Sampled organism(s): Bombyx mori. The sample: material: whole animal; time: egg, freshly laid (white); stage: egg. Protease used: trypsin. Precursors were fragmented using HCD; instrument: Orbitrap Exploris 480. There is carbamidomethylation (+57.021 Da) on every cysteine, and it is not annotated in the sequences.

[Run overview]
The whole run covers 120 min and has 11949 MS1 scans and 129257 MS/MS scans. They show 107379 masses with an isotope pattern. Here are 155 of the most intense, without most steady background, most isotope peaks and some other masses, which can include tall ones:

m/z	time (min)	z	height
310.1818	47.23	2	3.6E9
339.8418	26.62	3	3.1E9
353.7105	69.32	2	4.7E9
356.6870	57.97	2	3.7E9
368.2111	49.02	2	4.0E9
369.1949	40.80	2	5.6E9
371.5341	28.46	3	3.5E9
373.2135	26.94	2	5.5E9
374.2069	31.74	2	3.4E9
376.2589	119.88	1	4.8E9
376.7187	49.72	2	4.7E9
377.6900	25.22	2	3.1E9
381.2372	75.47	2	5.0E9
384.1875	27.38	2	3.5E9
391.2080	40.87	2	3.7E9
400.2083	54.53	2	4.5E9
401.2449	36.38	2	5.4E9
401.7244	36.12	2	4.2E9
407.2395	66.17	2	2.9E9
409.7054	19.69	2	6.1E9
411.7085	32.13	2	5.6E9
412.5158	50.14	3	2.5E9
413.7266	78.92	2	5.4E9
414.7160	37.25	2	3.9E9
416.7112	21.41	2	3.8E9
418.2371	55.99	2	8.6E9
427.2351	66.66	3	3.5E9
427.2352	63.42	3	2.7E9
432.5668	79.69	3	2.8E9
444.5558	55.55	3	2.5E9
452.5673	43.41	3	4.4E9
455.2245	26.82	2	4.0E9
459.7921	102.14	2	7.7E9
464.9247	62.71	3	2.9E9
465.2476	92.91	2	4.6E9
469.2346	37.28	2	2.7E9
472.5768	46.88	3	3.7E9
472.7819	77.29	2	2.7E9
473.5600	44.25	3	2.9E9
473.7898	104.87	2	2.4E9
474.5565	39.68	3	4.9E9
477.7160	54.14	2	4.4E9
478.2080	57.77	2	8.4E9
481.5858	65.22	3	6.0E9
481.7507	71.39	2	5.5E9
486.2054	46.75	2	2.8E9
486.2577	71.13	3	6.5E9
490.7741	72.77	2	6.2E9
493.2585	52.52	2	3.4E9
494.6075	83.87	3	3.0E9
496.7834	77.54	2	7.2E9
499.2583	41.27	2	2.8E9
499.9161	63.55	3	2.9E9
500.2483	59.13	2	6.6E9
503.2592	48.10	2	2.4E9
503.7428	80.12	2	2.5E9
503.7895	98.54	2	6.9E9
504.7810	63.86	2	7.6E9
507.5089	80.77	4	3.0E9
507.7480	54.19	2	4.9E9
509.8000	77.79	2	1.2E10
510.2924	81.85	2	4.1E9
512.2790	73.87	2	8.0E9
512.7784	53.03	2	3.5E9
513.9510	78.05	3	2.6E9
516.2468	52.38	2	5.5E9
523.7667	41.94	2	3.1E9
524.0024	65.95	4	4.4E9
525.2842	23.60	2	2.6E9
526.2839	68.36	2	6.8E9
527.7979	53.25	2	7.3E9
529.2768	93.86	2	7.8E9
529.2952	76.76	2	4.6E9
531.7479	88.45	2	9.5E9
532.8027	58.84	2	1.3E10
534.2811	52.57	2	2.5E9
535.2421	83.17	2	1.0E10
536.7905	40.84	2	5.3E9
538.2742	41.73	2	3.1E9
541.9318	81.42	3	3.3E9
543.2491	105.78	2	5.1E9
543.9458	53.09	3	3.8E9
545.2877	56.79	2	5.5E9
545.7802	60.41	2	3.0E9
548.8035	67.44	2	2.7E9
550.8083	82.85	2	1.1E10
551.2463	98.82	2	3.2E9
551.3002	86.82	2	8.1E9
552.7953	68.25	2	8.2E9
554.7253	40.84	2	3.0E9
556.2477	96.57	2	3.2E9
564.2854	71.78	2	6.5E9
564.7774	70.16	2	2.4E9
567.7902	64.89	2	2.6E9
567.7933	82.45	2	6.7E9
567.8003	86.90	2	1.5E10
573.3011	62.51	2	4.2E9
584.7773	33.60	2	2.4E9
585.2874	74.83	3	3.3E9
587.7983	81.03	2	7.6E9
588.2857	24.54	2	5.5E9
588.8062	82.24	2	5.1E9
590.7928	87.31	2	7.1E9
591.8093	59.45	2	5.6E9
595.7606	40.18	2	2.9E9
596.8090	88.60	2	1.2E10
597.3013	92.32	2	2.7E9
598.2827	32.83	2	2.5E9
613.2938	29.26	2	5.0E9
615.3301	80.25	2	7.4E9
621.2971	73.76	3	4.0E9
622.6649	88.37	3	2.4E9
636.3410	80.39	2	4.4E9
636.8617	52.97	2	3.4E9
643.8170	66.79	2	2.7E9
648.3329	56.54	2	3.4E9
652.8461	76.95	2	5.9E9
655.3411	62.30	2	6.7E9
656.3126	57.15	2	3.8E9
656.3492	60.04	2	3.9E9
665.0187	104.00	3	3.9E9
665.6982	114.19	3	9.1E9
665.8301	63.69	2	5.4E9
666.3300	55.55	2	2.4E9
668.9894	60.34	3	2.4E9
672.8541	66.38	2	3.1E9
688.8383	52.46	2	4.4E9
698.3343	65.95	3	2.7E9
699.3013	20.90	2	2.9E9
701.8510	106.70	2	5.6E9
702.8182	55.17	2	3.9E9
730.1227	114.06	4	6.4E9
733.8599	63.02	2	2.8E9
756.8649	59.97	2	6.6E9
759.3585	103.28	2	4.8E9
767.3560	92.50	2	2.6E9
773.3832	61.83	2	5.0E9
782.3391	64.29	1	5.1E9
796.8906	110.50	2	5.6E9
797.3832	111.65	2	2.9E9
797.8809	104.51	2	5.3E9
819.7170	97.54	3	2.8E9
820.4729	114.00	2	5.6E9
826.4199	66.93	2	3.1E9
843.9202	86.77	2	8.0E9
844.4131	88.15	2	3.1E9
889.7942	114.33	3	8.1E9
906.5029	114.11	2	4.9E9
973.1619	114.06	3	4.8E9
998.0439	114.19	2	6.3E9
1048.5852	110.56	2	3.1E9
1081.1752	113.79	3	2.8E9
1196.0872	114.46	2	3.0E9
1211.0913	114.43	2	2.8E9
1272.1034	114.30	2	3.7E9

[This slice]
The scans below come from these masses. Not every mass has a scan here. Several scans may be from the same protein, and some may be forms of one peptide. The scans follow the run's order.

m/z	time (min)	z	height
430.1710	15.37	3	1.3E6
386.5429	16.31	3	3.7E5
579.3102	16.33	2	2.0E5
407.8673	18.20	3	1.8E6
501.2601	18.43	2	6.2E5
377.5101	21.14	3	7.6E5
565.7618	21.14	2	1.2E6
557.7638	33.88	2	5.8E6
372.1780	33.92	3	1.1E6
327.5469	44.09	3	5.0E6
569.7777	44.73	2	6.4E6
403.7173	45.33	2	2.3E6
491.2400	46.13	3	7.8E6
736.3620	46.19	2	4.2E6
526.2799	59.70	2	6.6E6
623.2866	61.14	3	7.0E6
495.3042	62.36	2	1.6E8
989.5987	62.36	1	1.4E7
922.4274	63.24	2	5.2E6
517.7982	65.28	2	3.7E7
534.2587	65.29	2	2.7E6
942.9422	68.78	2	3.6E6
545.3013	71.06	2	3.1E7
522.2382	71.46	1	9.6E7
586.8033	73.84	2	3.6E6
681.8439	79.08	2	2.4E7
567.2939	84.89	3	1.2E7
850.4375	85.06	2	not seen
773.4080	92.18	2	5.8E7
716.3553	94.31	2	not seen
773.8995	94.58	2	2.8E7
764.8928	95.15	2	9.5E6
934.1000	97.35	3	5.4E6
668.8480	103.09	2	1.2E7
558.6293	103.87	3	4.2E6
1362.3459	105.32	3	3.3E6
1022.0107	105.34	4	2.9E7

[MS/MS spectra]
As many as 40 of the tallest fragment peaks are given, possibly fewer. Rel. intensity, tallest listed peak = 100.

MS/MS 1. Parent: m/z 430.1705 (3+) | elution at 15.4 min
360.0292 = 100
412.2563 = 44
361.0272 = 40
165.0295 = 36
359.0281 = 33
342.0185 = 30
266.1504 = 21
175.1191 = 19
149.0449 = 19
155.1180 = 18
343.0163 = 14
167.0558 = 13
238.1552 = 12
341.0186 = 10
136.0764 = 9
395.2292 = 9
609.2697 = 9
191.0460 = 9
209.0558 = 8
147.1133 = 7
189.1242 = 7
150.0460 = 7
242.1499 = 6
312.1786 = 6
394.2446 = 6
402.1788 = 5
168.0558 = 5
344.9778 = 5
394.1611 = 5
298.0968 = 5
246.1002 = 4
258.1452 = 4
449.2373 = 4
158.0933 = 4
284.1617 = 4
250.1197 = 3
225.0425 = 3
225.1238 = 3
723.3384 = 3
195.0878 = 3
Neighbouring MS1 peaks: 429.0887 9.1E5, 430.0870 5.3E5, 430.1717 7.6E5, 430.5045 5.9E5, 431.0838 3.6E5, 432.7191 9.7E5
Fragment matches: nothing assigned
Best candidate: no confident match

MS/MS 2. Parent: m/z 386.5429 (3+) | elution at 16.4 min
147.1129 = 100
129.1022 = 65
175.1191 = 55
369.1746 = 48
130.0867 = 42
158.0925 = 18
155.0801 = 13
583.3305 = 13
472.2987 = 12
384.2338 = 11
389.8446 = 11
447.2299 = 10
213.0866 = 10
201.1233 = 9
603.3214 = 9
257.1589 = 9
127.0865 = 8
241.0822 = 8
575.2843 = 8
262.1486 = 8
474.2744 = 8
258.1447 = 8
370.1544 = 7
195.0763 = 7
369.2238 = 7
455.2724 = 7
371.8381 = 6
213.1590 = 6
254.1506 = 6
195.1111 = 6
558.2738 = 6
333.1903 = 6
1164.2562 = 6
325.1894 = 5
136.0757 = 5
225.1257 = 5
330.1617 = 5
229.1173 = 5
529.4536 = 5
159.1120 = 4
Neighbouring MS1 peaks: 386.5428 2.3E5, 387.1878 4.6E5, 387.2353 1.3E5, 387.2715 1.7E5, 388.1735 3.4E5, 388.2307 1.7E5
Fragment matches: 175.12: y1; 158.09: y1-NH3; 583.33: b5; 384.23: b3; 447.23: y4; 127.09: b2-NH3(2+); 575.28: y5; 262.15: y2; 455.27: b4; 333.19: y3
Best candidate: RLNAQQNASR
Posterior probability: 0.98
Protein: Mitochondrial import receptor subunit TOM20 homolog (A0A8R2AGQ8)

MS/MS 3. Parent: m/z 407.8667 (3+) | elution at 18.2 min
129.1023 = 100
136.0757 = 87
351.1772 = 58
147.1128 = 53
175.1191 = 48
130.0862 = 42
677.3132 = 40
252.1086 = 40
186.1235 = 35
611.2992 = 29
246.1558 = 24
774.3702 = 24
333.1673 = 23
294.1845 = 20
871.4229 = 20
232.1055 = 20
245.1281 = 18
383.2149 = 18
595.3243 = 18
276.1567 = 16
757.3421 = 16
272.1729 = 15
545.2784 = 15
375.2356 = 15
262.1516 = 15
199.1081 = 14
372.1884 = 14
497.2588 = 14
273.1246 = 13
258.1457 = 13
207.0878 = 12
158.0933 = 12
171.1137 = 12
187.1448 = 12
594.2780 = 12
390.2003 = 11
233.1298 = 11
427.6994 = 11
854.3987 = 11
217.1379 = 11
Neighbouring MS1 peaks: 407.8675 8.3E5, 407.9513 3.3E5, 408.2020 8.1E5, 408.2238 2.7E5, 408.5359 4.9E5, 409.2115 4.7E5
Fragment matches: 136.08: immonium Y; 351.18: b3; 175.12: y1; 252.11: b2; 611.30: b5; 246.16: y2; 774.37: y6; 333.17: b3-H2O; 871.42: y7; 383.21: y3; 757.34: y6-NH3; 497.26: y4; 158.09: y1-NH3; 427.70: y7-NH3(2+); 854.40: y7-NH3
Best candidate: HNVPYNNHAR
Posterior probability: 0.99
Protein: Low molecular weight phosphotyrosine protein phosphatase (692857, Q2F633)

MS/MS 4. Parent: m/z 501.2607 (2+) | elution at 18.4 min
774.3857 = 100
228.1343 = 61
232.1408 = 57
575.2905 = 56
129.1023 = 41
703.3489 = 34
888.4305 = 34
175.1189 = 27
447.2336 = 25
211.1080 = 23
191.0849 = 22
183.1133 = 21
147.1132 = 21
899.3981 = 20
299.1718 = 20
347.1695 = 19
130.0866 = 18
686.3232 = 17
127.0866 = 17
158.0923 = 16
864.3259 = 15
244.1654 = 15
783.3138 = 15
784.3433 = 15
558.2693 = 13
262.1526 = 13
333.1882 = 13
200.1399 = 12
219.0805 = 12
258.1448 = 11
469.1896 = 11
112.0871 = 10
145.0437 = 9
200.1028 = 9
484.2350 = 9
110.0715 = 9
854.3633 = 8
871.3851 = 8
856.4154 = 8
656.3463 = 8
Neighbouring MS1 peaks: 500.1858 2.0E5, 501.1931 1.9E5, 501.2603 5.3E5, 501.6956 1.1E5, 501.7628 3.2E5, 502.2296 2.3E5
Relative to scan 2, this peptide measures about 156.10 Da lighter. Shared peaks include that scan's y1, y2, y3, y4 and y5. Shifted by that mass: scan 2's b3 to 228.13 (b2 here), b4 to 299.17 (b3 here).
Fragment matches: 774.39: y7; 228.13: b2; 575.29: y5; 703.35: y6; 888.43: y8; 175.12: y1; 447.23: y4; 211.11: b2-NH3; 299.17: b3; 686.32: y6-NH3; 158.09: y1-NH3; 558.27: y5-NH3; 262.15: y2; 333.19: y3; 200.14: a2; 112.09: immonium R-NH3; 200.10: internal-AQ
Best candidate: LNAQQNASR
Posterior probability: 0.99
Protein: Mitochondrial import receptor subunit TOM20 homolog (A0A8R2AGQ8)

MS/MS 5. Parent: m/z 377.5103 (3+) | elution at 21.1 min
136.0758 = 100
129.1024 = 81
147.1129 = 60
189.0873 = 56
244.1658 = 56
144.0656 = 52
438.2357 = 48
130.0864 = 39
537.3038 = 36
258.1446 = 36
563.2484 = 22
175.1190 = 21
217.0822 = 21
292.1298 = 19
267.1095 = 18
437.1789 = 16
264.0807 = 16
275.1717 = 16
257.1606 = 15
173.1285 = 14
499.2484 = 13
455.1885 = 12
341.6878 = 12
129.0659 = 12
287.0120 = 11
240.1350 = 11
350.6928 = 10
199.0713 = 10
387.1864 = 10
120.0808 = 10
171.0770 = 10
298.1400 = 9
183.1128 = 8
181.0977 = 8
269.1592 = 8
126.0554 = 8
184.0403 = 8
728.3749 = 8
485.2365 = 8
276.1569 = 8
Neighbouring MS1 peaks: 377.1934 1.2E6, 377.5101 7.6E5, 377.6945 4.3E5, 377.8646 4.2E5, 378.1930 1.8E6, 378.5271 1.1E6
Fragment matches: 129.10: y1-H2O; 147.11: y1; 244.17: y2; 130.09: y1-NH3; 563.25: y5; 267.11: b2; 437.18: b4-H2O; 499.25: y5-CH4SO; 455.19: b4
Best candidate: HESTLGM[+15.9949]DPK
Posterior probability: 0.99
Protein: 60S ribosomal protein L29 (RpL29, Q5UAQ9)

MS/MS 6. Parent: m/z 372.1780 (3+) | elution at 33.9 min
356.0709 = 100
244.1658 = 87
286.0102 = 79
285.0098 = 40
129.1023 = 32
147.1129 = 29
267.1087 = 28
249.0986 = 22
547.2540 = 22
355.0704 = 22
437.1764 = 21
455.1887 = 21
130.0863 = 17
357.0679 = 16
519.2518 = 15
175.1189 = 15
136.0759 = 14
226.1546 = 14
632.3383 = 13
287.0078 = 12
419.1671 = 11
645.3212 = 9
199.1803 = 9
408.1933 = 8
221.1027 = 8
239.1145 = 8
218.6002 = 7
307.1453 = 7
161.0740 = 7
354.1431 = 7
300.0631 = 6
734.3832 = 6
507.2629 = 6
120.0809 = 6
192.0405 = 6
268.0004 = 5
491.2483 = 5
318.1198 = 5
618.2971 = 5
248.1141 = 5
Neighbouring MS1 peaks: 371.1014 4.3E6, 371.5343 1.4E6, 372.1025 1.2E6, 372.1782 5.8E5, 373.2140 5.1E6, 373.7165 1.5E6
Compared with scan 5, this peptide measures about 16.00 Da lighter. Recurring here: that scan's b2, b4, y1 and y2. Moved by the same mass: that scan's y5 to 547.25.
Fragment matches: 244.17: y2; 129.10: y1-H2O; 147.11: y1; 267.11: b2; 249.10: b2-H2O; 547.25: y5; 437.18: b4-H2O; 455.19: b4; 130.09: y1-NH3; 226.15: y2-H2O; 239.11: a2; 354.14: b3
Best candidate: HESTLGMDPK
Posterior probability: 0.99
Protein: 60S ribosomal protein L29 (RpL29, Q5UAQ9)

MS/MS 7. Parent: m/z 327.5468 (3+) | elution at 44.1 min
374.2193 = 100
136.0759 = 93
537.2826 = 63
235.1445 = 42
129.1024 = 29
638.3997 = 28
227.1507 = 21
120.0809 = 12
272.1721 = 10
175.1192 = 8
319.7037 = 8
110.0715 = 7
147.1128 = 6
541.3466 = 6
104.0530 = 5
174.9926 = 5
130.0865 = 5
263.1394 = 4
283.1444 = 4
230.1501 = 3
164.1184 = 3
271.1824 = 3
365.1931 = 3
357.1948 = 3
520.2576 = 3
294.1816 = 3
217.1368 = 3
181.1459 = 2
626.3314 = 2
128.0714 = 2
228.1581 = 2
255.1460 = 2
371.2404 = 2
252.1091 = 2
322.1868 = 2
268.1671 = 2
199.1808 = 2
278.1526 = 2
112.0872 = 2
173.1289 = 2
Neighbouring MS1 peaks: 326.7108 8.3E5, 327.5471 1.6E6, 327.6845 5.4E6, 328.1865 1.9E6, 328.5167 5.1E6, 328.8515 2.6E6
Fragment matches: 638.40: y6; 272.17: y2; 175.12: y1; 319.70: y6(2+); 541.35: y5; 255.15: y2-NH3; 371.24: y3; 112.09: immonium R-NH3
Best candidate: LTKPGLVPR
Posterior probability: 0.90
Protein: Nucleoporin Ndc1 (A0A8R2QS19)

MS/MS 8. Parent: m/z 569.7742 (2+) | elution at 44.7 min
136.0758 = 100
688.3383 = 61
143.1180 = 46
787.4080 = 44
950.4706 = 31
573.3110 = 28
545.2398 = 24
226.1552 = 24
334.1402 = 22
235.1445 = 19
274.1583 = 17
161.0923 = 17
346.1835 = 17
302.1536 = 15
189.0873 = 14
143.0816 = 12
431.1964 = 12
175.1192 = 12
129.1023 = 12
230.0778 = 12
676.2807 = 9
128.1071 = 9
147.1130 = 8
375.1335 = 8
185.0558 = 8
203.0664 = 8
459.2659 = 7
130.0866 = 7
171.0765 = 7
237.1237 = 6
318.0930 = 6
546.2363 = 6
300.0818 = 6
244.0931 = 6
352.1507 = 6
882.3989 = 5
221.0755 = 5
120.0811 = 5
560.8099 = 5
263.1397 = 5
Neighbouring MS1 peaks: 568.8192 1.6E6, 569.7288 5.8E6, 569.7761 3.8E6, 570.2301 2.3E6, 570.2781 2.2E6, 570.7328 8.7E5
Fragment matches: 136.08: immonium Y; 688.34: y6; 787.41: y7; 950.47: y8; 573.31: y5; 334.14: b3-H2O; 235.14: internal-YV-CO; 161.09: a2; 346.18: y3; 189.09: b2; 175.12: y1; 230.08: internal-DN; 459.27: y4; 171.08: b2-H2O; 352.15: b3; 263.14: internal-YV
Best candidate: STYVDNIGNR
Posterior probability: 0.90
Protein: Insulin-related peptide binding protein (733013, Q1HPN0)

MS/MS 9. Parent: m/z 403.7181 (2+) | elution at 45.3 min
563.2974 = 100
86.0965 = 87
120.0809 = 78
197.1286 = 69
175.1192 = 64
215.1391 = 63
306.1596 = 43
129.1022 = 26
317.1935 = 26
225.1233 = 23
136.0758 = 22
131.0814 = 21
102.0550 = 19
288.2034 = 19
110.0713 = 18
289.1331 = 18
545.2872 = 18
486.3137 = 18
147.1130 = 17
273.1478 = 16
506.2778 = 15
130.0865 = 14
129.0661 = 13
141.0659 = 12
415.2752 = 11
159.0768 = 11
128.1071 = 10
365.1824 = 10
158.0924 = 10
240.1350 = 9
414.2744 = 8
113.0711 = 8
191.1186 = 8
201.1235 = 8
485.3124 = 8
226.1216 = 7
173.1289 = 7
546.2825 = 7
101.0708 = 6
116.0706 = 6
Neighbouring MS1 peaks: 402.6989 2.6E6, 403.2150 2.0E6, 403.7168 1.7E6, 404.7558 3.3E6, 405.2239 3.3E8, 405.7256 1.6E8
Fragment matches: 563.30: y5; 86.10: immonium L/I; 175.12: y1; 215.14: a2; 306.16: y2; 225.12: b2-H2O; 131.08: internal-GT-CO; 102.06: a1; 289.13: y2-NH3; 545.29: y5-H2O; 273.15: y5-H2O(2+); 506.28: y4; 141.07: internal-GT-H2O; 159.08: internal-GT; 158.09: y1-NH3; 201.12: internal-TV; 173.13: internal-TV-CO
Best candidate: ELGTVMR picked at isotope +1
Posterior probability: 0.80

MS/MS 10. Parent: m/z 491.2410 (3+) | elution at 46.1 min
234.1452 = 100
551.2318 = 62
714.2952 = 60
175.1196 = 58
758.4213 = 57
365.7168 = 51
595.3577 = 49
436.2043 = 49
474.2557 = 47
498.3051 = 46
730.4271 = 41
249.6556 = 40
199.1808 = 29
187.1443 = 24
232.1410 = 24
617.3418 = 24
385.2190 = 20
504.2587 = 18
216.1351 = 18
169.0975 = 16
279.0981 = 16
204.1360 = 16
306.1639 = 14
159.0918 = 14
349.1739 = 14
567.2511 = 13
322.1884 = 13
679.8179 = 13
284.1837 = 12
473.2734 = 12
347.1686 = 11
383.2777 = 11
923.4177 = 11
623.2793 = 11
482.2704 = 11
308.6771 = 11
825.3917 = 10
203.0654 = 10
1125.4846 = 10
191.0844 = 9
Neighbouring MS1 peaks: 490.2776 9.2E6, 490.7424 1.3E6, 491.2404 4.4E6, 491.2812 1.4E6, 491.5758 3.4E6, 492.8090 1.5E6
Fragment matches: 234.15: y2; 551.23: y5; 714.30: y6; 758.42: b6; 595.36: b5; 436.20: y4; 498.31: b4; 730.43: a6; 249.66: b4(2+); 199.18: a2; 385.22: internal-IRD; 216.14: y2-H2O; 279.10: internal-YD; 349.17: y3; 679.82: y11(2+); 383.28: b3; 623.28: y10(2+); 482.27: internal-IRDP; 203.07: internal-DS
Best candidate: IIRDPYYDSDSK
Posterior probability: 0.99
Protein: Low molecular weight phosphotyrosine protein phosphatase (692857, Q2F633)

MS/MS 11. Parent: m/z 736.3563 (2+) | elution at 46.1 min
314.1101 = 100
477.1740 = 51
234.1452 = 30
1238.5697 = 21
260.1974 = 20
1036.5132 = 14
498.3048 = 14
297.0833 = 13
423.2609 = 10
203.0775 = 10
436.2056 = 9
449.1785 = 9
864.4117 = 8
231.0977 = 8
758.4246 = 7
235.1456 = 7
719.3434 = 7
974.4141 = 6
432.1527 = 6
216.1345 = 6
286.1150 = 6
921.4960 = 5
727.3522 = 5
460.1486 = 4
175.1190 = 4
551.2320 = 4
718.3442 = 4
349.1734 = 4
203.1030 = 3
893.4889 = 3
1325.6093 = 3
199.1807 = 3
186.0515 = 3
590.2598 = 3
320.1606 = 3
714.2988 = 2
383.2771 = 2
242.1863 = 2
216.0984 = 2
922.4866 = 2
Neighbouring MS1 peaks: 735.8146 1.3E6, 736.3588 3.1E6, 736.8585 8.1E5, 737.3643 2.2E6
Same neutral mass as scan 10, at another charge and at about the same time. Shared peaks include that scan's b3, b4, b6, y2, y3, y4, y5 and y6.
Fragment matches: 234.15: y2; 1238.57: b10; 1036.51: b8; 498.30: b4; 436.21: y4; 758.42: b6; 974.41: y8; 216.13: y2-H2O; 921.50: b7; 727.35: precursor-H2O(2+); 551.23: y5; 349.17: y3; 893.49: a7; 1325.61: b11; 199.18: a2; 714.30: y6; 383.28: b3
Best candidate: IIRDPYYDSDSK
Posterior probability: 0.99
Protein: Low molecular weight phosphotyrosine protein phosphatase (692857, Q2F633)

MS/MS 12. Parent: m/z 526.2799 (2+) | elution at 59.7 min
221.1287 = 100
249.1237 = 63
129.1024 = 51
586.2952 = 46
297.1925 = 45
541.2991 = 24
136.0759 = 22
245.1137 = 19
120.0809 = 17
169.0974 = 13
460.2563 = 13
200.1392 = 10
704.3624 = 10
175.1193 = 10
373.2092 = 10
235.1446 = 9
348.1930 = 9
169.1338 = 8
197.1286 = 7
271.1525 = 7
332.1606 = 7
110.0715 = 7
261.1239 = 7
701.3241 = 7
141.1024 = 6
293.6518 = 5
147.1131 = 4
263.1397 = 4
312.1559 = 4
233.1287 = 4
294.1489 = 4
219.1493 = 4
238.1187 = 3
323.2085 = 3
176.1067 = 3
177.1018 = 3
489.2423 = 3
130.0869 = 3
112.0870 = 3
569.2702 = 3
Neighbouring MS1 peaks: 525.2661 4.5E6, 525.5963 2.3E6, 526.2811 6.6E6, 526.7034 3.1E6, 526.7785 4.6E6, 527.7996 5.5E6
Fragment matches: 221.13: a2; 249.12: b2; 297.19: internal-PAK; 541.30: y5; 136.08: immonium Y; 245.11: y2; 120.08: immonium F; 169.10: internal-PA; 460.26: internal-YPAK; 200.14: internal-AK; 704.36: y6; 373.21: y3; 235.14: internal-VY-CO; 348.19: b3; 271.15: y5(2+); 332.16: internal-YPA; 261.12: internal-YP; 141.10: internal-PA-CO; 263.14: internal-VY; 233.13: internal-YP-CO
Best candidate: TFVYPAKPE
Posterior probability: 0.90
Protein: Insulin-related peptide binding protein (733013, Q1HPN0)

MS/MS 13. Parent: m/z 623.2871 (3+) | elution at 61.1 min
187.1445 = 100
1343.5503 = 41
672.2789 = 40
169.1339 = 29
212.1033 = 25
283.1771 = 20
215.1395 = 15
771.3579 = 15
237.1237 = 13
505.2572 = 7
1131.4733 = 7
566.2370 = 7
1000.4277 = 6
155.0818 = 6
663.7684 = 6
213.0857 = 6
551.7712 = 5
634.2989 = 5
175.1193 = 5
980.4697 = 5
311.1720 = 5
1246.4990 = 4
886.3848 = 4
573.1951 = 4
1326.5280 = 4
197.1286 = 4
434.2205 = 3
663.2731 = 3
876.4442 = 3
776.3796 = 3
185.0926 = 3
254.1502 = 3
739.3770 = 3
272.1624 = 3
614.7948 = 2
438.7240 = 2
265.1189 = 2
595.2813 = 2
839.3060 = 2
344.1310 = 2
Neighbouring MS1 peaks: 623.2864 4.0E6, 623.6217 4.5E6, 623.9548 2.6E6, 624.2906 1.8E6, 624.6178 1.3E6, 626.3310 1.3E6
Fragment matches: 187.14: a2; 1343.55: y11; 672.28: y11(2+); 212.10: internal-GGP; 215.14: b2; 771.36: y6; 505.26: y4; 1131.47: y9; 566.24: y9(2+); 1000.43: y8; 155.08: internal-GP; 663.77: y11-NH3(2+); 213.09: internal-PD; 634.30: y5; 175.12: y1; 311.17: b4-H2O; 1246.50: y10; 886.38: y7; 573.20: internal-PDMND; 1326.53: y11-NH3; 197.13: b2-H2O; 434.22: y3; 663.27: y11-H2O(2+); 185.09: internal-PD-CO; 254.15: b3-H2O; 272.16: b3; 344.13: internal-PDM
Best candidate: TLGGPVPDMNDHEAMQR
Posterior probability: 0.99
Protein: Mitochondrial import receptor subunit TOM20 homolog (A0A8R2AGQ8)

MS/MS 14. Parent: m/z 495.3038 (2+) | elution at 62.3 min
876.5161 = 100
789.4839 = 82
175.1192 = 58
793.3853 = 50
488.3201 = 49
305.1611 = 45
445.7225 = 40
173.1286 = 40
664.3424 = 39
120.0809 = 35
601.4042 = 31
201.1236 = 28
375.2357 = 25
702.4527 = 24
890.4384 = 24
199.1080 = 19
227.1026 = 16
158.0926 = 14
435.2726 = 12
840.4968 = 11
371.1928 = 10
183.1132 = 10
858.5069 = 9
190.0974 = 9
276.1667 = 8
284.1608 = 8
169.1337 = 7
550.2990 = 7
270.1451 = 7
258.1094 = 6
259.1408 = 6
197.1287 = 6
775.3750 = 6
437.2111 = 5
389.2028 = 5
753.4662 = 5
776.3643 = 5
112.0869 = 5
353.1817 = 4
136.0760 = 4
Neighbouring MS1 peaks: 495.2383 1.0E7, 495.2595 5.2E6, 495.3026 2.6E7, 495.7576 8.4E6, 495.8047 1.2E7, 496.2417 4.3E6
Fragment matches: 876.52: y8; 789.48: y7; 175.12: y1; 488.32: y4; 173.13: a2; 601.40: y5; 201.12: b2; 375.24: y3; 702.45: y6; 158.09: y1-NH3; 371.19: b4-H2O; 183.11: b2-H2O; 858.51: y8-H2O; 276.17: y2; 270.15: b3-H2O; 259.14: y2-NH3; 389.20: b4; 112.09: immonium R-NH3
Best candidate: ISSTLIVTR
Posterior probability: 0.99
Protein: Insulin-related peptide binding protein (733013, Q1HPN0)
Looks chimeric with: VPENDFLR (2+, m/z 495.26): 197.13: b2; 435.27: y3; 550.30: y4; 664.34: y5; 793.39: y6; 890.44: y7

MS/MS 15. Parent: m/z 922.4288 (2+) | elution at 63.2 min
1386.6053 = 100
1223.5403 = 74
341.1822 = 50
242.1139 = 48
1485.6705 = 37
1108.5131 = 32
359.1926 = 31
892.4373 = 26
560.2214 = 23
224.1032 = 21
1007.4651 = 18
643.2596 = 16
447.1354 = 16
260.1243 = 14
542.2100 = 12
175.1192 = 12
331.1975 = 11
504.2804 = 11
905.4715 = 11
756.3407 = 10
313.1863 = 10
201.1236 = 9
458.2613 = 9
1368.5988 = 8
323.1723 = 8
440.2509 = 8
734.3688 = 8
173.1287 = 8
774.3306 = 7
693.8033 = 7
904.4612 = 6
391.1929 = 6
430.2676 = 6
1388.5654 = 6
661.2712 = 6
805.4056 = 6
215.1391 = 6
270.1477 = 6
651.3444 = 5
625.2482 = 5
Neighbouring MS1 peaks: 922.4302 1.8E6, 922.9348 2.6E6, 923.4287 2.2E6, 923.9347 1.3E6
Fragment matches: 1386.61: y12; 1223.54: y11; 341.18: b4-H2O; 242.11: b3-H2O; 1485.67: y13; 1108.51: y10; 359.19: b4; 892.44: y8; 1007.47: y9; 260.12: b3; 175.12: y1; 331.20: a4; 504.28: y4; 201.12: internal-TV; 458.26: b5; 1368.60: y12-H2O; 440.25: b5-H2O; 734.37: y6; 173.13: internal-TV-CO; 693.80: y12(2+); 391.19: y3; 430.27: a5; 805.41: y7
Best candidate: ASTVVYN[+0.9840]TDSATELSER
Posterior probability: 0.99
Protein: Insulin-related peptide binding protein (733013, Q1HPN0)

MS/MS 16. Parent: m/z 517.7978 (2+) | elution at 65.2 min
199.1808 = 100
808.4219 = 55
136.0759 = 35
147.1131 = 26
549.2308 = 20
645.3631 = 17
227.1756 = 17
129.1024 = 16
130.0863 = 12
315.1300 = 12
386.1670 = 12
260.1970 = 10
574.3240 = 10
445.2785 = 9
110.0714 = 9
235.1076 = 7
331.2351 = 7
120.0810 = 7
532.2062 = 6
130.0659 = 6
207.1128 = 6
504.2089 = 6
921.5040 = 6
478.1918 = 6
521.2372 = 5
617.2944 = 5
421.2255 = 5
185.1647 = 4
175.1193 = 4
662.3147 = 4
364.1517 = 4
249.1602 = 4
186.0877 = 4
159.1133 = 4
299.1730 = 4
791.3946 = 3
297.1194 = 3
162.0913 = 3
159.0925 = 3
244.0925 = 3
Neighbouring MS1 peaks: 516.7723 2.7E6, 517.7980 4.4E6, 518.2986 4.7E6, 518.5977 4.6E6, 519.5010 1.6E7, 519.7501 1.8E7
Fragment matches: 199.18: a2; 808.42: y7; 147.11: y1; 227.18: b2; 129.10: y1-H2O; 130.09: y1-NH3; 260.20: y2; 331.24: y3; 120.08: immonium F; 921.50: y8; 478.19: internal-DNTF; 791.39: y7-NH3
Best candidate: LIDNTFALK
Posterior probability: 0.85
Protein: UDP-glucuronosyltransferase (A0A8R2QVC3)

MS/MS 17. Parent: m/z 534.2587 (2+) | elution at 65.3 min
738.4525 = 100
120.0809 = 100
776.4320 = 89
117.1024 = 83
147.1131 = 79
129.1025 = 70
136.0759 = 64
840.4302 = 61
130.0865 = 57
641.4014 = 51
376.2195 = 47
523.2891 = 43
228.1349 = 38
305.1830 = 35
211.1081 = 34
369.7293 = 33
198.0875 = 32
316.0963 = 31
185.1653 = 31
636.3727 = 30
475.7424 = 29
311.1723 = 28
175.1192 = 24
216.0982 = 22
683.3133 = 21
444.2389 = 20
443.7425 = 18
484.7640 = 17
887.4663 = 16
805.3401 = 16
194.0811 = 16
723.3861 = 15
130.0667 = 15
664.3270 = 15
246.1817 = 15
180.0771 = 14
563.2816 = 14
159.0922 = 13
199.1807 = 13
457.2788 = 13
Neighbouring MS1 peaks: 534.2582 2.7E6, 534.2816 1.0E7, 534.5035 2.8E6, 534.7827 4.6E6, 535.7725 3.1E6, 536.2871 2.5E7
Fragment matches: nothing assigned
Best candidate: unknown
Part of the spectrum fits: VQGM[+15.9949]LFAGTK (2+, m/z 534.28): 147.11: y1; 228.13: b2; 305.18: y3; 376.22: y4; 523.29: y5; 636.37: y6; 840.43: y8

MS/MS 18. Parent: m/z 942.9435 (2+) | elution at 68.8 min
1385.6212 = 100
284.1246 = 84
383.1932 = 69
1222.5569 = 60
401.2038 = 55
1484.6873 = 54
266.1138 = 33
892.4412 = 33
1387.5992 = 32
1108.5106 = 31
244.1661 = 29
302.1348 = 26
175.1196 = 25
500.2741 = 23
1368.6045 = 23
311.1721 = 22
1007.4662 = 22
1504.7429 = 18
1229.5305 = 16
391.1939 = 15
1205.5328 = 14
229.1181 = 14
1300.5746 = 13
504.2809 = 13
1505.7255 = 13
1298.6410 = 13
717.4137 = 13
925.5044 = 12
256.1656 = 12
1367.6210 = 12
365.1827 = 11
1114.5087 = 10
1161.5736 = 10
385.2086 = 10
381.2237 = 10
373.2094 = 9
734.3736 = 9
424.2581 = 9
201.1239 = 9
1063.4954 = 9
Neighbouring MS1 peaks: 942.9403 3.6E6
Compared with scan 15, this peptide measures about 41.03 Da heavier. The peaks in common include that scan's y1, y3, y4, y6, y8, y9 and y10.
Fragment matches: 1385.62: y12; 284.12: b3-H2O; 383.19: b4-H2O; 1222.56: y11; 401.20: b4; 1484.69: y13; 892.44: y8; 1108.51: y10; 302.13: b3; 175.12: y1; 500.27: b5; 1368.60: y12-NH3; 1007.47: y9; 391.19: y3; 1205.53: y11-NH3; 504.28: y4; 1367.62: y12-H2O; 373.21: a4; 734.37: y6; 201.12: internal-TV
Best candidate: [+42.0106]-ASTVVYNTDSATELSER
Posterior probability: 0.85
Protein: Insulin-related peptide binding protein (733013, Q1HPN0)

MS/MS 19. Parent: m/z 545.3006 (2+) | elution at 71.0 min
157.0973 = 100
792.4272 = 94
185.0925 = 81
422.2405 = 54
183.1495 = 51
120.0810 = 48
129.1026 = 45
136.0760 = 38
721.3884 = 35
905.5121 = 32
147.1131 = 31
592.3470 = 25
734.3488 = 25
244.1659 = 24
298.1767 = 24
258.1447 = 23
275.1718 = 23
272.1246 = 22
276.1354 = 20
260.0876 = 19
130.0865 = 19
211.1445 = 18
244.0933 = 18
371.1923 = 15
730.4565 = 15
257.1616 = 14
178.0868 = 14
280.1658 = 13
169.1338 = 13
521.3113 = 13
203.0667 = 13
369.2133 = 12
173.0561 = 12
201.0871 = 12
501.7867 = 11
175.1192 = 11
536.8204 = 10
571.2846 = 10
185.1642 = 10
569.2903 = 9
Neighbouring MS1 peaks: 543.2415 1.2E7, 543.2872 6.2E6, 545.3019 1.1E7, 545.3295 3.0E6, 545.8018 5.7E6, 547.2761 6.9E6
Fragment matches: 157.10: a2; 792.43: y7; 185.09: b2; 422.24: y3; 183.15: internal-PI-CO; 120.08: immonium F; 129.10: y1-H2O; 721.39: y6; 905.51: y8; 147.11: y1; 592.35: y5; 298.18: b3; 258.14: y2-NH3; 275.17: y2; 272.12: internal-AEA; 276.14: internal-FQ; 130.09: y1-NH3; 211.14: internal-PI; 371.19: internal-AEAV; 257.16: y2-H2O; 280.17: b3-H2O; 521.31: y4; 369.21: b4; 201.09: internal-AE; 501.79: y9(2+); 569.29: b6
Best candidate: SPIAEAVFQK
Posterior probability: 0.99
Protein: Low molecular weight phosphotyrosine protein phosphatase (692857, Q2F633)

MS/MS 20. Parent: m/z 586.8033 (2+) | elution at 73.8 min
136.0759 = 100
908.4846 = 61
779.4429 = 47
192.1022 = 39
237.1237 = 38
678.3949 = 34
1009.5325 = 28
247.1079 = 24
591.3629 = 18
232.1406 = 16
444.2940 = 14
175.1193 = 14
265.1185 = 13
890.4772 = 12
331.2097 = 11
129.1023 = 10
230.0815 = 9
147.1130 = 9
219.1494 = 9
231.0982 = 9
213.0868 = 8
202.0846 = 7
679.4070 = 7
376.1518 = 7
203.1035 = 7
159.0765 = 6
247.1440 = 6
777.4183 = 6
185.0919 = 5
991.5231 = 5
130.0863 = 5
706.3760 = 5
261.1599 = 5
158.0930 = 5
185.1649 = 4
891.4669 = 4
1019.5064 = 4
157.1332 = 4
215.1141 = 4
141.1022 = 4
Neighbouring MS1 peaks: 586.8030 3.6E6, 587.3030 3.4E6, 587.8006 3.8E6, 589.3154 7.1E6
Fragment matches: 136.08: immonium Y; 908.48: y8; 779.44: y7; 237.12: a2; 678.39: y6; 1009.53: y9; 247.11: b2-H2O; 591.36: y5; 232.14: y2; 444.29: y4; 175.12: y1; 265.12: b2; 890.48: y8-H2O; 331.21: y3; 231.10: internal-TE; 213.09: internal-TE-H2O; 376.15: b3-H2O; 203.10: internal-TE-CO; 991.52: y9-H2O; 261.16: internal-FL; 158.09: y1-NH3; 891.47: y8-NH3; 215.11: y2-NH3
Best candidate: YTETSFLVGR
Posterior probability: 0.99
Protein: CNH domain-containing protein (A0A8R1WI73)

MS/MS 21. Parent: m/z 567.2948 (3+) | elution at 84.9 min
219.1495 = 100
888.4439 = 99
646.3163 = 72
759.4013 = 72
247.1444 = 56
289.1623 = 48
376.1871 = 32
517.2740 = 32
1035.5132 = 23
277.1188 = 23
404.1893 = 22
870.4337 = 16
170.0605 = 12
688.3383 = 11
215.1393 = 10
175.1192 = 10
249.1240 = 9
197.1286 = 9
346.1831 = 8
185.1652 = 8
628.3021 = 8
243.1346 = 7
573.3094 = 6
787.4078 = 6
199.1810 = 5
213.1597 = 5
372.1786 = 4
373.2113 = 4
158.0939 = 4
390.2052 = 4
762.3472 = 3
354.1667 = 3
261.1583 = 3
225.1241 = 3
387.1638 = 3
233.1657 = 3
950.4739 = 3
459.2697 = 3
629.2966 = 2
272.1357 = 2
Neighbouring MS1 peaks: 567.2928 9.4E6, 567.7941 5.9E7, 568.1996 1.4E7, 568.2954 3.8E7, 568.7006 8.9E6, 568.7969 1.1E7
Compared with scan 8, this peptide measures about 561.33 Da heavier. Recurring here: scan 8's y1, y3, y4, y5, y6, y7 and y8.
Fragment matches: 289.16: y2; 688.34: y6; 175.12: y1; 346.18: y3; 185.17: a2; 573.31: y5; 787.41: y7; 213.16: b2; 158.09: y1-NH3; 950.47: y8; 459.27: y4; 272.14: y2-NH3
Best candidate: IVVSYSTYVDNIGNR
Posterior probability: 0.99
Protein: Insulin-related peptide binding protein (733013, Q1HPN0)
Looks chimeric with: VFEIEIDGGR (2+, m/z 567.79): 247.14: b2; 376.19: b3; 404.19: y4; 517.27: y5; 646.32: y6; 759.40: y7; 888.44: y8; 1035.51: y9

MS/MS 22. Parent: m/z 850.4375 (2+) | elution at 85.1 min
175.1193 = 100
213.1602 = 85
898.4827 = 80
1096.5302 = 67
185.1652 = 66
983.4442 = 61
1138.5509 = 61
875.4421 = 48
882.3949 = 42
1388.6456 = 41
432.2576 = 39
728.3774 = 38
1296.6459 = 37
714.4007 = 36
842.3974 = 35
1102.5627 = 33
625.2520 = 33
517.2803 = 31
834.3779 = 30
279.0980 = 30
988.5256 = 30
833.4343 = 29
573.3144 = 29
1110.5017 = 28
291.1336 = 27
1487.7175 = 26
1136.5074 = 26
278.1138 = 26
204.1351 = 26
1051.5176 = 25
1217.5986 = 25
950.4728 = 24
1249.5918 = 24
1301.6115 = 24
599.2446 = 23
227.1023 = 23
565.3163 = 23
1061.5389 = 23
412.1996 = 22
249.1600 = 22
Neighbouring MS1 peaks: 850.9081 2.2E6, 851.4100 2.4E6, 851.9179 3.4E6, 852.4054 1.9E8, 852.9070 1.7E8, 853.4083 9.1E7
The same neutral mass as scan 21, at another charge and at about the same time. Shared peaks include that scan's b2, y1, y5 and y8.
Fragment matches: 175.12: y1; 213.16: b2; 185.17: a2; 1138.55: y10; 1388.65: y12; 573.31: y5; 1487.72: y13; 1051.52: y9; 950.47: y8; 1301.61: y11
Best candidate: IVVSYSTYVDNIGNR
Posterior probability: 0.99
Protein: Insulin-related peptide binding protein (733013, Q1HPN0)

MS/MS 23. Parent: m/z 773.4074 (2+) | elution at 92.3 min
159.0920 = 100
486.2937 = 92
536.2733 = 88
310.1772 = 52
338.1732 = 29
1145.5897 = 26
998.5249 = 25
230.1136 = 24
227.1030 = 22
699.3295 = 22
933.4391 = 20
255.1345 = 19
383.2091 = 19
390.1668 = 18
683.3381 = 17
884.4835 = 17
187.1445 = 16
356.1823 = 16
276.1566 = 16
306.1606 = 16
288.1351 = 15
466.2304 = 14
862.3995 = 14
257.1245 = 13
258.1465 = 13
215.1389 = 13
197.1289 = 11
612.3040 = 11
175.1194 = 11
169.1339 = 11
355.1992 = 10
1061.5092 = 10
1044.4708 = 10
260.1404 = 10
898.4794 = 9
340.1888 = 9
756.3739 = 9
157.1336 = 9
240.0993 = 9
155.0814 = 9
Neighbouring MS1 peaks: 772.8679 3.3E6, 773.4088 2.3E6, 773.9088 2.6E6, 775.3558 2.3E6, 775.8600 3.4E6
Fragment matches: 159.09: immonium W; 486.29: y4; 1145.59: y10; 998.52: y9; 383.21: b3-H2O; 884.48: y8; 187.14: a2; 276.16: y2; 258.15: y2-H2O; 215.14: b2; 197.13: b2-H2O; 340.19: internal-PIE
Best candidate: ITWFNGQNVPIEK
Posterior probability: 0.99
Protein: Insulin-related peptide binding protein (733013, Q1HPN0)

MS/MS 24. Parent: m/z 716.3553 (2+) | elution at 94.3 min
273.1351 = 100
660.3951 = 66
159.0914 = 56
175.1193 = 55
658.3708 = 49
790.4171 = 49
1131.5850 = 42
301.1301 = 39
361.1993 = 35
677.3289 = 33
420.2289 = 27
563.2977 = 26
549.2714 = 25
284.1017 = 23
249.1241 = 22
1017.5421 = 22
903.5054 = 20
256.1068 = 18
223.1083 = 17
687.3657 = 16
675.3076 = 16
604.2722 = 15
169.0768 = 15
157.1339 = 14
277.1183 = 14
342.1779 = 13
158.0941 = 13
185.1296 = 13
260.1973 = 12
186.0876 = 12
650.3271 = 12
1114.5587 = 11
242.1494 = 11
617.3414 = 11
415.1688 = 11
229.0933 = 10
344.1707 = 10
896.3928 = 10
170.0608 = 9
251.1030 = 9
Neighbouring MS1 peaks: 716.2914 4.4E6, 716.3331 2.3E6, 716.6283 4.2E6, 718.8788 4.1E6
Fragment matches: 273.14: a2; 159.09: immonium W; 790.42: y6; 1131.59: y9; 301.13: b2; 677.33: y5; 420.23: y3; 549.27: y4; 284.10: b2-NH3; 1017.54: y8; 903.51: y7; 342.18: internal-NNL; 260.20: y2; 650.33: y10-H2O(2+); 1114.56: y9-NH3; 242.15: internal-LQ; 415.17: b3; 229.09: internal-NN
Best candidate: NWNNLLQECLK
Posterior probability: 0.99
Protein: Nucleoporin Ndc1 (A0A8R2QS19)

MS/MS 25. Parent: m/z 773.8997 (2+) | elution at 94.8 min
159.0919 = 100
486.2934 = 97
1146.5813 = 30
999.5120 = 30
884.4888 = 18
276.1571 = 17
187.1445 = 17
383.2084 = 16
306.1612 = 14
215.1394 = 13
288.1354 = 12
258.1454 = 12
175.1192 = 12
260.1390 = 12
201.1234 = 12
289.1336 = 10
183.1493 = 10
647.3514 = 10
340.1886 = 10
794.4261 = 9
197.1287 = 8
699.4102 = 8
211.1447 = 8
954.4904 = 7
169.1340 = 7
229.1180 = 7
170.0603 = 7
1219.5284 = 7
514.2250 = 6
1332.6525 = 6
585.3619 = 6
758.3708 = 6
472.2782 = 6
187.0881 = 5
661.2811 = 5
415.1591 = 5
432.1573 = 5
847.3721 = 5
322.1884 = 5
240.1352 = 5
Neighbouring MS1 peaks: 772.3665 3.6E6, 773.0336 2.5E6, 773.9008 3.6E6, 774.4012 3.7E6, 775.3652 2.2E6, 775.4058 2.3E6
Relative to scan 23, this peptide measures about 0.98 Da heavier. Recurring here: that scan's b2, y2, y4 and y8. Shifted by that mass: that scan's y9 to 999.51, y10 to 1146.58.
Fragment matches: 159.09: immonium W; 486.29: y4; 1146.58: y10; 999.51: y9; 884.49: y8; 276.16: y2; 187.14: a2; 383.21: b3-H2O; 215.14: b2; 288.14: internal-TW; 258.15: y2-H2O; 260.14: internal-TW-CO; 183.15: internal-PI-CO; 340.19: internal-PIE; 197.13: b2-H2O; 699.41: y6; 211.14: internal-PI; 1332.65: y11; 585.36: y5; 415.16: internal-N[+0.9840]GQN
Best candidate: ITWFN[+0.9840]GQNVPIEK
Posterior probability: 0.99
Protein: Insulin-related peptide binding protein (733013, Q1HPN0)

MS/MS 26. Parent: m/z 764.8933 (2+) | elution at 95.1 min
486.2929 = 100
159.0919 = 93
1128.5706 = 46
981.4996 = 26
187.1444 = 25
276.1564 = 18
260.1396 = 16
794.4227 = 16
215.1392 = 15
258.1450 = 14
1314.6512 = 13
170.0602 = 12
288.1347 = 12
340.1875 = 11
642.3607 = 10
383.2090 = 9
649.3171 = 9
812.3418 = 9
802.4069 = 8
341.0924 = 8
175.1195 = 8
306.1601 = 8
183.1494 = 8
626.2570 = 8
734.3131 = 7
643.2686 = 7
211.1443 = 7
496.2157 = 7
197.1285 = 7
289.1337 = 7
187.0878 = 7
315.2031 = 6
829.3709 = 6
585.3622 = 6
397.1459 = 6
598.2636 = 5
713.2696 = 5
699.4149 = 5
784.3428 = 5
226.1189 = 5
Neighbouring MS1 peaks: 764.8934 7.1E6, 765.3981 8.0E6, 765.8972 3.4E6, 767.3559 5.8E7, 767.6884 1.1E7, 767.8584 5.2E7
Fragment matches: 486.29: y4; 159.09: immonium W; 1128.57: y10; 981.50: y9; 187.14: a2; 276.16: y2; 260.14: internal-TW-CO; 215.14: b2; 258.15: y2-H2O; 1314.65: y11; 288.13: internal-TW; 340.19: internal-PIE; 383.21: b3-H2O; 649.32: y11-NH3(2+); 183.15: internal-PI-CO; 211.14: internal-PI; 197.13: b2-H2O; 585.36: y5; 397.15: internal-N[-17.0265]GQN
Best candidate: ITWFN[-17.0265]GQNVPIEK
Posterior probability: 0.45
Competing matches: ITWFNGQ[-17.0265]NVPIEK (prob. 0.20); ITWFNGQN[-17.0265]VPIEK (prob. 0.10)
Localization is not certain.
Protein: Insulin-related peptide binding protein (733013, Q1HPN0), if the peptide is right

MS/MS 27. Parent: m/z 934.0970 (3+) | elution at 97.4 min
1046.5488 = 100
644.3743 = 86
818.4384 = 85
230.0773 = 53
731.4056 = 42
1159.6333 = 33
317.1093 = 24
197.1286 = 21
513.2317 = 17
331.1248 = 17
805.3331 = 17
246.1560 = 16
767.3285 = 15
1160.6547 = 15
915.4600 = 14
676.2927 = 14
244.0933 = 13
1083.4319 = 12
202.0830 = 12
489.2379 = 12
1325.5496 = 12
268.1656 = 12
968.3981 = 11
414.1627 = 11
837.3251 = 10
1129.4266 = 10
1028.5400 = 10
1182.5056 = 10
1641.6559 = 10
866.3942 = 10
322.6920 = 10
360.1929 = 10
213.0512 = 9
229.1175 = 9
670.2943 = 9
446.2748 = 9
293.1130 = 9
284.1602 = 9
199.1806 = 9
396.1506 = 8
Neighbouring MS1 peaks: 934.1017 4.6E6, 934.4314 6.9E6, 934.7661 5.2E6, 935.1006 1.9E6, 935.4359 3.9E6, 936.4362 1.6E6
Fragment matches: 1046.55: y10; 644.37: y6; 818.44: y8; 230.08: b2; 731.41: y7; 1159.63: y11; 317.11: b3; 197.13: internal-PV; 513.23: b5; 331.12: internal-ESN; 805.33: b7; 246.16: y2; 767.33: internal-PVYEYD; 915.46: y9-H2O; 676.29: b6; 244.09: internal-NE; 1083.43: b9; 202.08: a2; 489.24: internal-PVYE; 968.40: b8; 414.16: b4; 1028.54: y10-H2O; 1182.51: b10; 1641.66: b14; 322.69: y6(2+); 360.19: internal-PVY; 213.05: b2-NH3; 229.12: internal-VE; 446.27: y4; 293.11: internal-YE; 284.16: internal-SPV; 396.15: b4-H2O
Best candidate: NDSPVYEYDVESNELIDSSPTSIAR
Posterior probability: 0.99
Protein: Insulin-related peptide binding protein (733013, Q1HPN0)

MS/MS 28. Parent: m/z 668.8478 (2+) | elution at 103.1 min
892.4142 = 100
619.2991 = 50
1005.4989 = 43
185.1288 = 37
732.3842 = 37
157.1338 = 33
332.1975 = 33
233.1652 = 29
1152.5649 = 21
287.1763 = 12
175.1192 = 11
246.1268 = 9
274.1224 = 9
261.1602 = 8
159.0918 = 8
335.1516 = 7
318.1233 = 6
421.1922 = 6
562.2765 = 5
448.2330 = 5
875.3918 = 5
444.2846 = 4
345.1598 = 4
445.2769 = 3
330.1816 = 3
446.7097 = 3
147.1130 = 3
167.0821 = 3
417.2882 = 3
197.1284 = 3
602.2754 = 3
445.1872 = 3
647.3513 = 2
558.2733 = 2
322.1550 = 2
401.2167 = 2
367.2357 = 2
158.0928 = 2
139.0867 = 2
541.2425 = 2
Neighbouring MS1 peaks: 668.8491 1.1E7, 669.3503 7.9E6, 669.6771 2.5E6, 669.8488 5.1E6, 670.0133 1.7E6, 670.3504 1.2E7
Fragment matches: 892.41: y7; 619.30: y5; 1005.50: y8; 185.13: b2; 732.38: y6; 157.13: a2; 332.20: b3; 233.17: internal-LF-CO; 1152.56: y9; 175.12: y1; 246.13: internal-IC-CO; 274.12: internal-IC; 261.16: internal-LF; 335.15: y2; 318.12: y2-NH3; 421.19: internal-FIC; 562.28: y4; 448.23: y3; 875.39: y7-NH3; 445.28: b4; 446.71: y7(2+); 417.29: a4; 602.28: y5-NH3; 445.19: internal-CLGN; 158.09: y1-NH3
Best candidate: ALFICLGNICR
Posterior probability: 0.99
Protein: Low molecular weight phosphotyrosine protein phosphatase (692857, Q2F633)

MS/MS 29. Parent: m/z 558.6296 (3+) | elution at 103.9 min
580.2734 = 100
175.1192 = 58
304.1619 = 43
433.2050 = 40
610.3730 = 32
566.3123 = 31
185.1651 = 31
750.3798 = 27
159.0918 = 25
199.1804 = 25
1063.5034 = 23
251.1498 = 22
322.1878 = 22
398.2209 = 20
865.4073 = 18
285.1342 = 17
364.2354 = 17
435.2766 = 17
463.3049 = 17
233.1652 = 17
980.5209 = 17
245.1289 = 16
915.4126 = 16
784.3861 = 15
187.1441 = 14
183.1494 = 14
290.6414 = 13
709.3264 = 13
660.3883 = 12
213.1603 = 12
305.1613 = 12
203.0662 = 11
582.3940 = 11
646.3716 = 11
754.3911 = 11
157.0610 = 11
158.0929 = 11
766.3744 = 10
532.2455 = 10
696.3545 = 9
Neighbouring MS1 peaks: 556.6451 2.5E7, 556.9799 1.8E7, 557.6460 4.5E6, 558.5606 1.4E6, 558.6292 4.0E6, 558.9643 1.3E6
Fragment matches: 580.27: y4; 175.12: y1; 304.16: y2; 433.21: y3; 610.37: b5; 185.17: a2; 750.38: y6; 1063.50: y9; 251.15: internal-LH; 398.22: internal-LHF; 865.41: y7; 285.13: internal-HF; 364.24: internal-LLH; 463.30: b4; 980.52: b9; 245.13: internal-FP; 290.64: y4(2+); 213.16: b2; 158.09: y1-NH3
Best candidate: VLLHFPTDGLFEER picked at isotope +1
Posterior probability: 0.99
Protein: CNH domain-containing protein (A0A8R1WI73)

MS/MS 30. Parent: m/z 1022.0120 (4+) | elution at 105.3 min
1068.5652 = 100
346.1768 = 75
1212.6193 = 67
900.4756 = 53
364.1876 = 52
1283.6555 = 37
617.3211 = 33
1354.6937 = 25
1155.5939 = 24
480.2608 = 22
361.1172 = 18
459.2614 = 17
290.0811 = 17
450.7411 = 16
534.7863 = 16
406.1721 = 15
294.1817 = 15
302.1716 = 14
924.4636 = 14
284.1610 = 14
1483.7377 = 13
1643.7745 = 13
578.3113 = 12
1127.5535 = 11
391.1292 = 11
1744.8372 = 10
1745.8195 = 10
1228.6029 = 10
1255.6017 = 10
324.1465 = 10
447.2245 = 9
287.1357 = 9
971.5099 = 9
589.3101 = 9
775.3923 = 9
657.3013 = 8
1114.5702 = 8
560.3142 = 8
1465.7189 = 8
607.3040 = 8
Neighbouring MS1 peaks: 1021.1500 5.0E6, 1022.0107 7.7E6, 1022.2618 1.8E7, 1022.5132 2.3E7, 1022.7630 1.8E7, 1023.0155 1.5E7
Fragment matches: 1068.57: y9; 346.18: b3-H2O; 1212.62: y11; 900.48: y7; 364.19: b3; 1283.66: y12; 617.32: y4; 1354.69: y13; 1155.59: y10; 480.26: y3; 361.12: internal-CEA; 459.26: b4-H2O; 290.08: internal-CE; 450.74: y7(2+); 534.79: y9(2+); 294.18: y2; 302.17: internal-SIT; 284.16: internal-PSV; 1483.74: y14; 1643.77: y15; 391.13: internal-TCE; 1228.60: y23(2+); 324.15: internal-HW; 287.14: internal-TQG; 971.51: y8; 589.31: internal-PAPSVH; 657.30: internal-PSYAHT; 1114.57: b21(2+); 560.31: b5-H2O; 1465.72: b28(2+); 607.30: internal-PSVHW
Best candidate: YLSITQGPLPSYAHTPGTTIELTCEAAGSPAPSVHWFK
Posterior probability: 0.90
Protein: Insulin-related peptide binding protein (733013, Q1HPN0)

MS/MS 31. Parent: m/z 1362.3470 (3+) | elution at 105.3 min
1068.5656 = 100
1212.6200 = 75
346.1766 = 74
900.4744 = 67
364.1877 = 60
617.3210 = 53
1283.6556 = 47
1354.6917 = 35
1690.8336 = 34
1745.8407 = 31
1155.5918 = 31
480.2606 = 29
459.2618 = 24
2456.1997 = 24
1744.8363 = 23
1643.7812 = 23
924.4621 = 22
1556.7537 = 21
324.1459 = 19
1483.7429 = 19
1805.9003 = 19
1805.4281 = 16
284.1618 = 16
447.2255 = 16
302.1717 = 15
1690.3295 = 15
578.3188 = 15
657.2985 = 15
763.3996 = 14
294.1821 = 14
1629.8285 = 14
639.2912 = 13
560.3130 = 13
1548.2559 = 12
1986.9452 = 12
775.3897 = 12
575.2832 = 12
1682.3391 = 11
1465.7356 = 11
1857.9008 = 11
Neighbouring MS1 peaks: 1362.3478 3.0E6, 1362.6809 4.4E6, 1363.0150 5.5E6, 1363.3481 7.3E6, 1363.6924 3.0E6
Same neutral mass as scan 30, in a different charge state and at about the same time. Shared peaks include scan 30's y7, y9, y10, y11, y12, y13, y14 and y15.
Fragment matches: 1068.57: y9; 1212.62: y11; 346.18: b3-H2O; 900.47: y7; 364.19: b3; 617.32: y4; 1283.66: y12; 1354.69: y13; 1690.83: y32(2+) M+1; 1745.84: y33-NH3(2+); 1155.59: y10; 480.26: y3; 459.26: b4-H2O; 2456.20: y23; 1643.78: y15; 1556.75: y29(2+); 324.15: internal-HW; 1483.74: y14; 284.16: internal-PSV; 302.17: internal-SIT; 1690.33: y32(2+); 578.32: b5; 657.30: internal-PSYAHT; 763.40: b7; 294.18: y2; 1629.83: b15; 560.31: b5-H2O; 1986.95: y18; 1857.90: y17
Best candidate: YLSITQGPLPSYAHTPGTTIELTCEAAGSPAPSVHWFK
Posterior probability: 0.99
Protein: Insulin-related peptide binding protein (733013, Q1HPN0)

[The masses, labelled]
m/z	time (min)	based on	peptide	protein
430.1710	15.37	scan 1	unknown	-
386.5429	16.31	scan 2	RLNAQQNASR	Mitochondrial import receptor subunit TOM20 homolog (A0A8R2AGQ8)
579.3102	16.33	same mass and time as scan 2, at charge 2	RLNAQQNASR	Mitochondrial import receptor subunit TOM20 homolog (A0A8R2AGQ8)
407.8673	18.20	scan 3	HNVPYNNHAR	Low molecular weight phosphotyrosine protein phosphatase (Q2F633)
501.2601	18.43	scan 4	LNAQQNASR	Mitochondrial import receptor subunit TOM20 homolog (A0A8R2AGQ8)
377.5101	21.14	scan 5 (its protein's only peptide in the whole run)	HESTLGM[+15.9949]DPK	RpL29 (rests on one peptide)
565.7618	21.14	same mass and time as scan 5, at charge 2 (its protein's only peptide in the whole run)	HESTLGM[+15.9949]DPK	RpL29 (rests on one peptide)
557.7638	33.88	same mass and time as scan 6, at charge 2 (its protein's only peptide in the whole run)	HESTLGMDPK	RpL29 (rests on one peptide)
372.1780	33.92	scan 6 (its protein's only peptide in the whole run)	HESTLGMDPK	RpL29 (rests on one peptide)
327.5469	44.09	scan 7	LTKPGLVPR	Nucleoporin Ndc1 (A0A8R2QS19)
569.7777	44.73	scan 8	STYVDNIGNR	Insulin-related peptide binding protein (Q1HPN0)
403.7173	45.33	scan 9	ELGTVMR picked at isotope +1 (uncertain)	-
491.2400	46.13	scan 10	IIRDPYYDSDSK	Low molecular weight phosphotyrosine protein phosphatase (Q2F633)
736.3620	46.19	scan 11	IIRDPYYDSDSK	Low molecular weight phosphotyrosine protein phosphatase (Q2F633)
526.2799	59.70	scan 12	TFVYPAKPE	Insulin-related peptide binding protein (Q1HPN0)
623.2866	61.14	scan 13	TLGGPVPDMNDHEAMQR	Mitochondrial import receptor subunit TOM20 homolog (A0A8R2AGQ8)
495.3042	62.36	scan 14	ISSTLIVTR	Insulin-related peptide binding protein (Q1HPN0)
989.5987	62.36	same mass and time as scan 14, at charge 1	ISSTLIVTR	Insulin-related peptide binding protein (Q1HPN0)
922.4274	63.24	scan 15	ASTVVYN[+0.9840]TDSATELSER	Insulin-related peptide binding protein (Q1HPN0)
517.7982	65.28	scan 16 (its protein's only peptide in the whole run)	LIDNTFALK	UDP-glucuronosyltransferase (A0A8R2QVC3) (rests on one peptide)
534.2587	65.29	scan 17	unknown	-
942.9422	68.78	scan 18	[+42.0106]-ASTVVYNTDSATELSER	Insulin-related peptide binding protein (Q1HPN0)
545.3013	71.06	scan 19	SPIAEAVFQK	Low molecular weight phosphotyrosine protein phosphatase (Q2F633)
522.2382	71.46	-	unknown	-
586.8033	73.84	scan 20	YTETSFLVGR	CNH domain-containing protein (A0A8R1WI73)
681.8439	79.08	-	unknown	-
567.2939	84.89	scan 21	IVVSYSTYVDNIGNR	Insulin-related peptide binding protein (Q1HPN0)
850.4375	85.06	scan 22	IVVSYSTYVDNIGNR	Insulin-related peptide binding protein (Q1HPN0)
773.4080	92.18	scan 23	ITWFNGQNVPIEK	Insulin-related peptide binding protein (Q1HPN0)
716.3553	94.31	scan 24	NWNNLLQECLK	Nucleoporin Ndc1 (A0A8R2QS19)
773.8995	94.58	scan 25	ITWFN[+0.9840]GQNVPIEK	Insulin-related peptide binding protein (Q1HPN0)
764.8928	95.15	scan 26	ITWFN[-17.0265]GQNVPIEK (only a guess)	Insulin-related peptide binding protein (Q1HPN0), if the peptide is right
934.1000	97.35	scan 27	NDSPVYEYDVESNELIDSSPTSIAR	Insulin-related peptide binding protein (Q1HPN0)
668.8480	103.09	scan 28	ALFICLGNICR	Low molecular weight phosphotyrosine protein phosphatase (Q2F633)
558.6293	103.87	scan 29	VLLHFPTDGLFEER picked at isotope +1	CNH domain-containing protein (A0A8R1WI73)
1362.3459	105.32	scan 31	YLSITQGPLPSYAHTPGTTIELTCEAAGSPAPSVHWFK	Insulin-related peptide binding protein (Q1HPN0)
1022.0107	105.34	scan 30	YLSITQGPLPSYAHTPGTTIELTCEAAGSPAPSVHWFK	Insulin-related peptide binding protein (Q1HPN0)

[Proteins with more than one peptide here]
- Scans 2, 4 and 13: 3 peptides of Mitochondrial import receptor subunit TOM20 homolog (A0A8R2AGQ8). These scans cover residues 45-54 and 57-73 of its 155 residues.
- Scans 3, 10, 11, 19 and 28: 4 peptides of Low molecular weight phosphotyrosine protein phosphatase (692857, Q2F633). These scans cover residues 8-28, 66-75 and 124-135 of its 159 residues.
- Scans 7 and 24: 2 peptides of Nucleoporin Ndc1 (A0A8R2QS19). These scans cover residues 292-302 and 456-464 of its 521 residues.
- Scans 8, 12, 14, 15, 18, 21, 22, 23, 25, 27, 30 and 31: 8 peptides of Insulin-related peptide binding protein (733013, Q1HPN0). These scans cover residues 49-120, 140-156, 166-180, 195-207 and 247-255 of its 255 residues. Scan 26 may belong here too.
- Scans 20 and 29: 2 peptides of CNH domain-containing protein (A0A8R1WI73). These scans cover residues 207-216 and 647-660 of its 854 residues.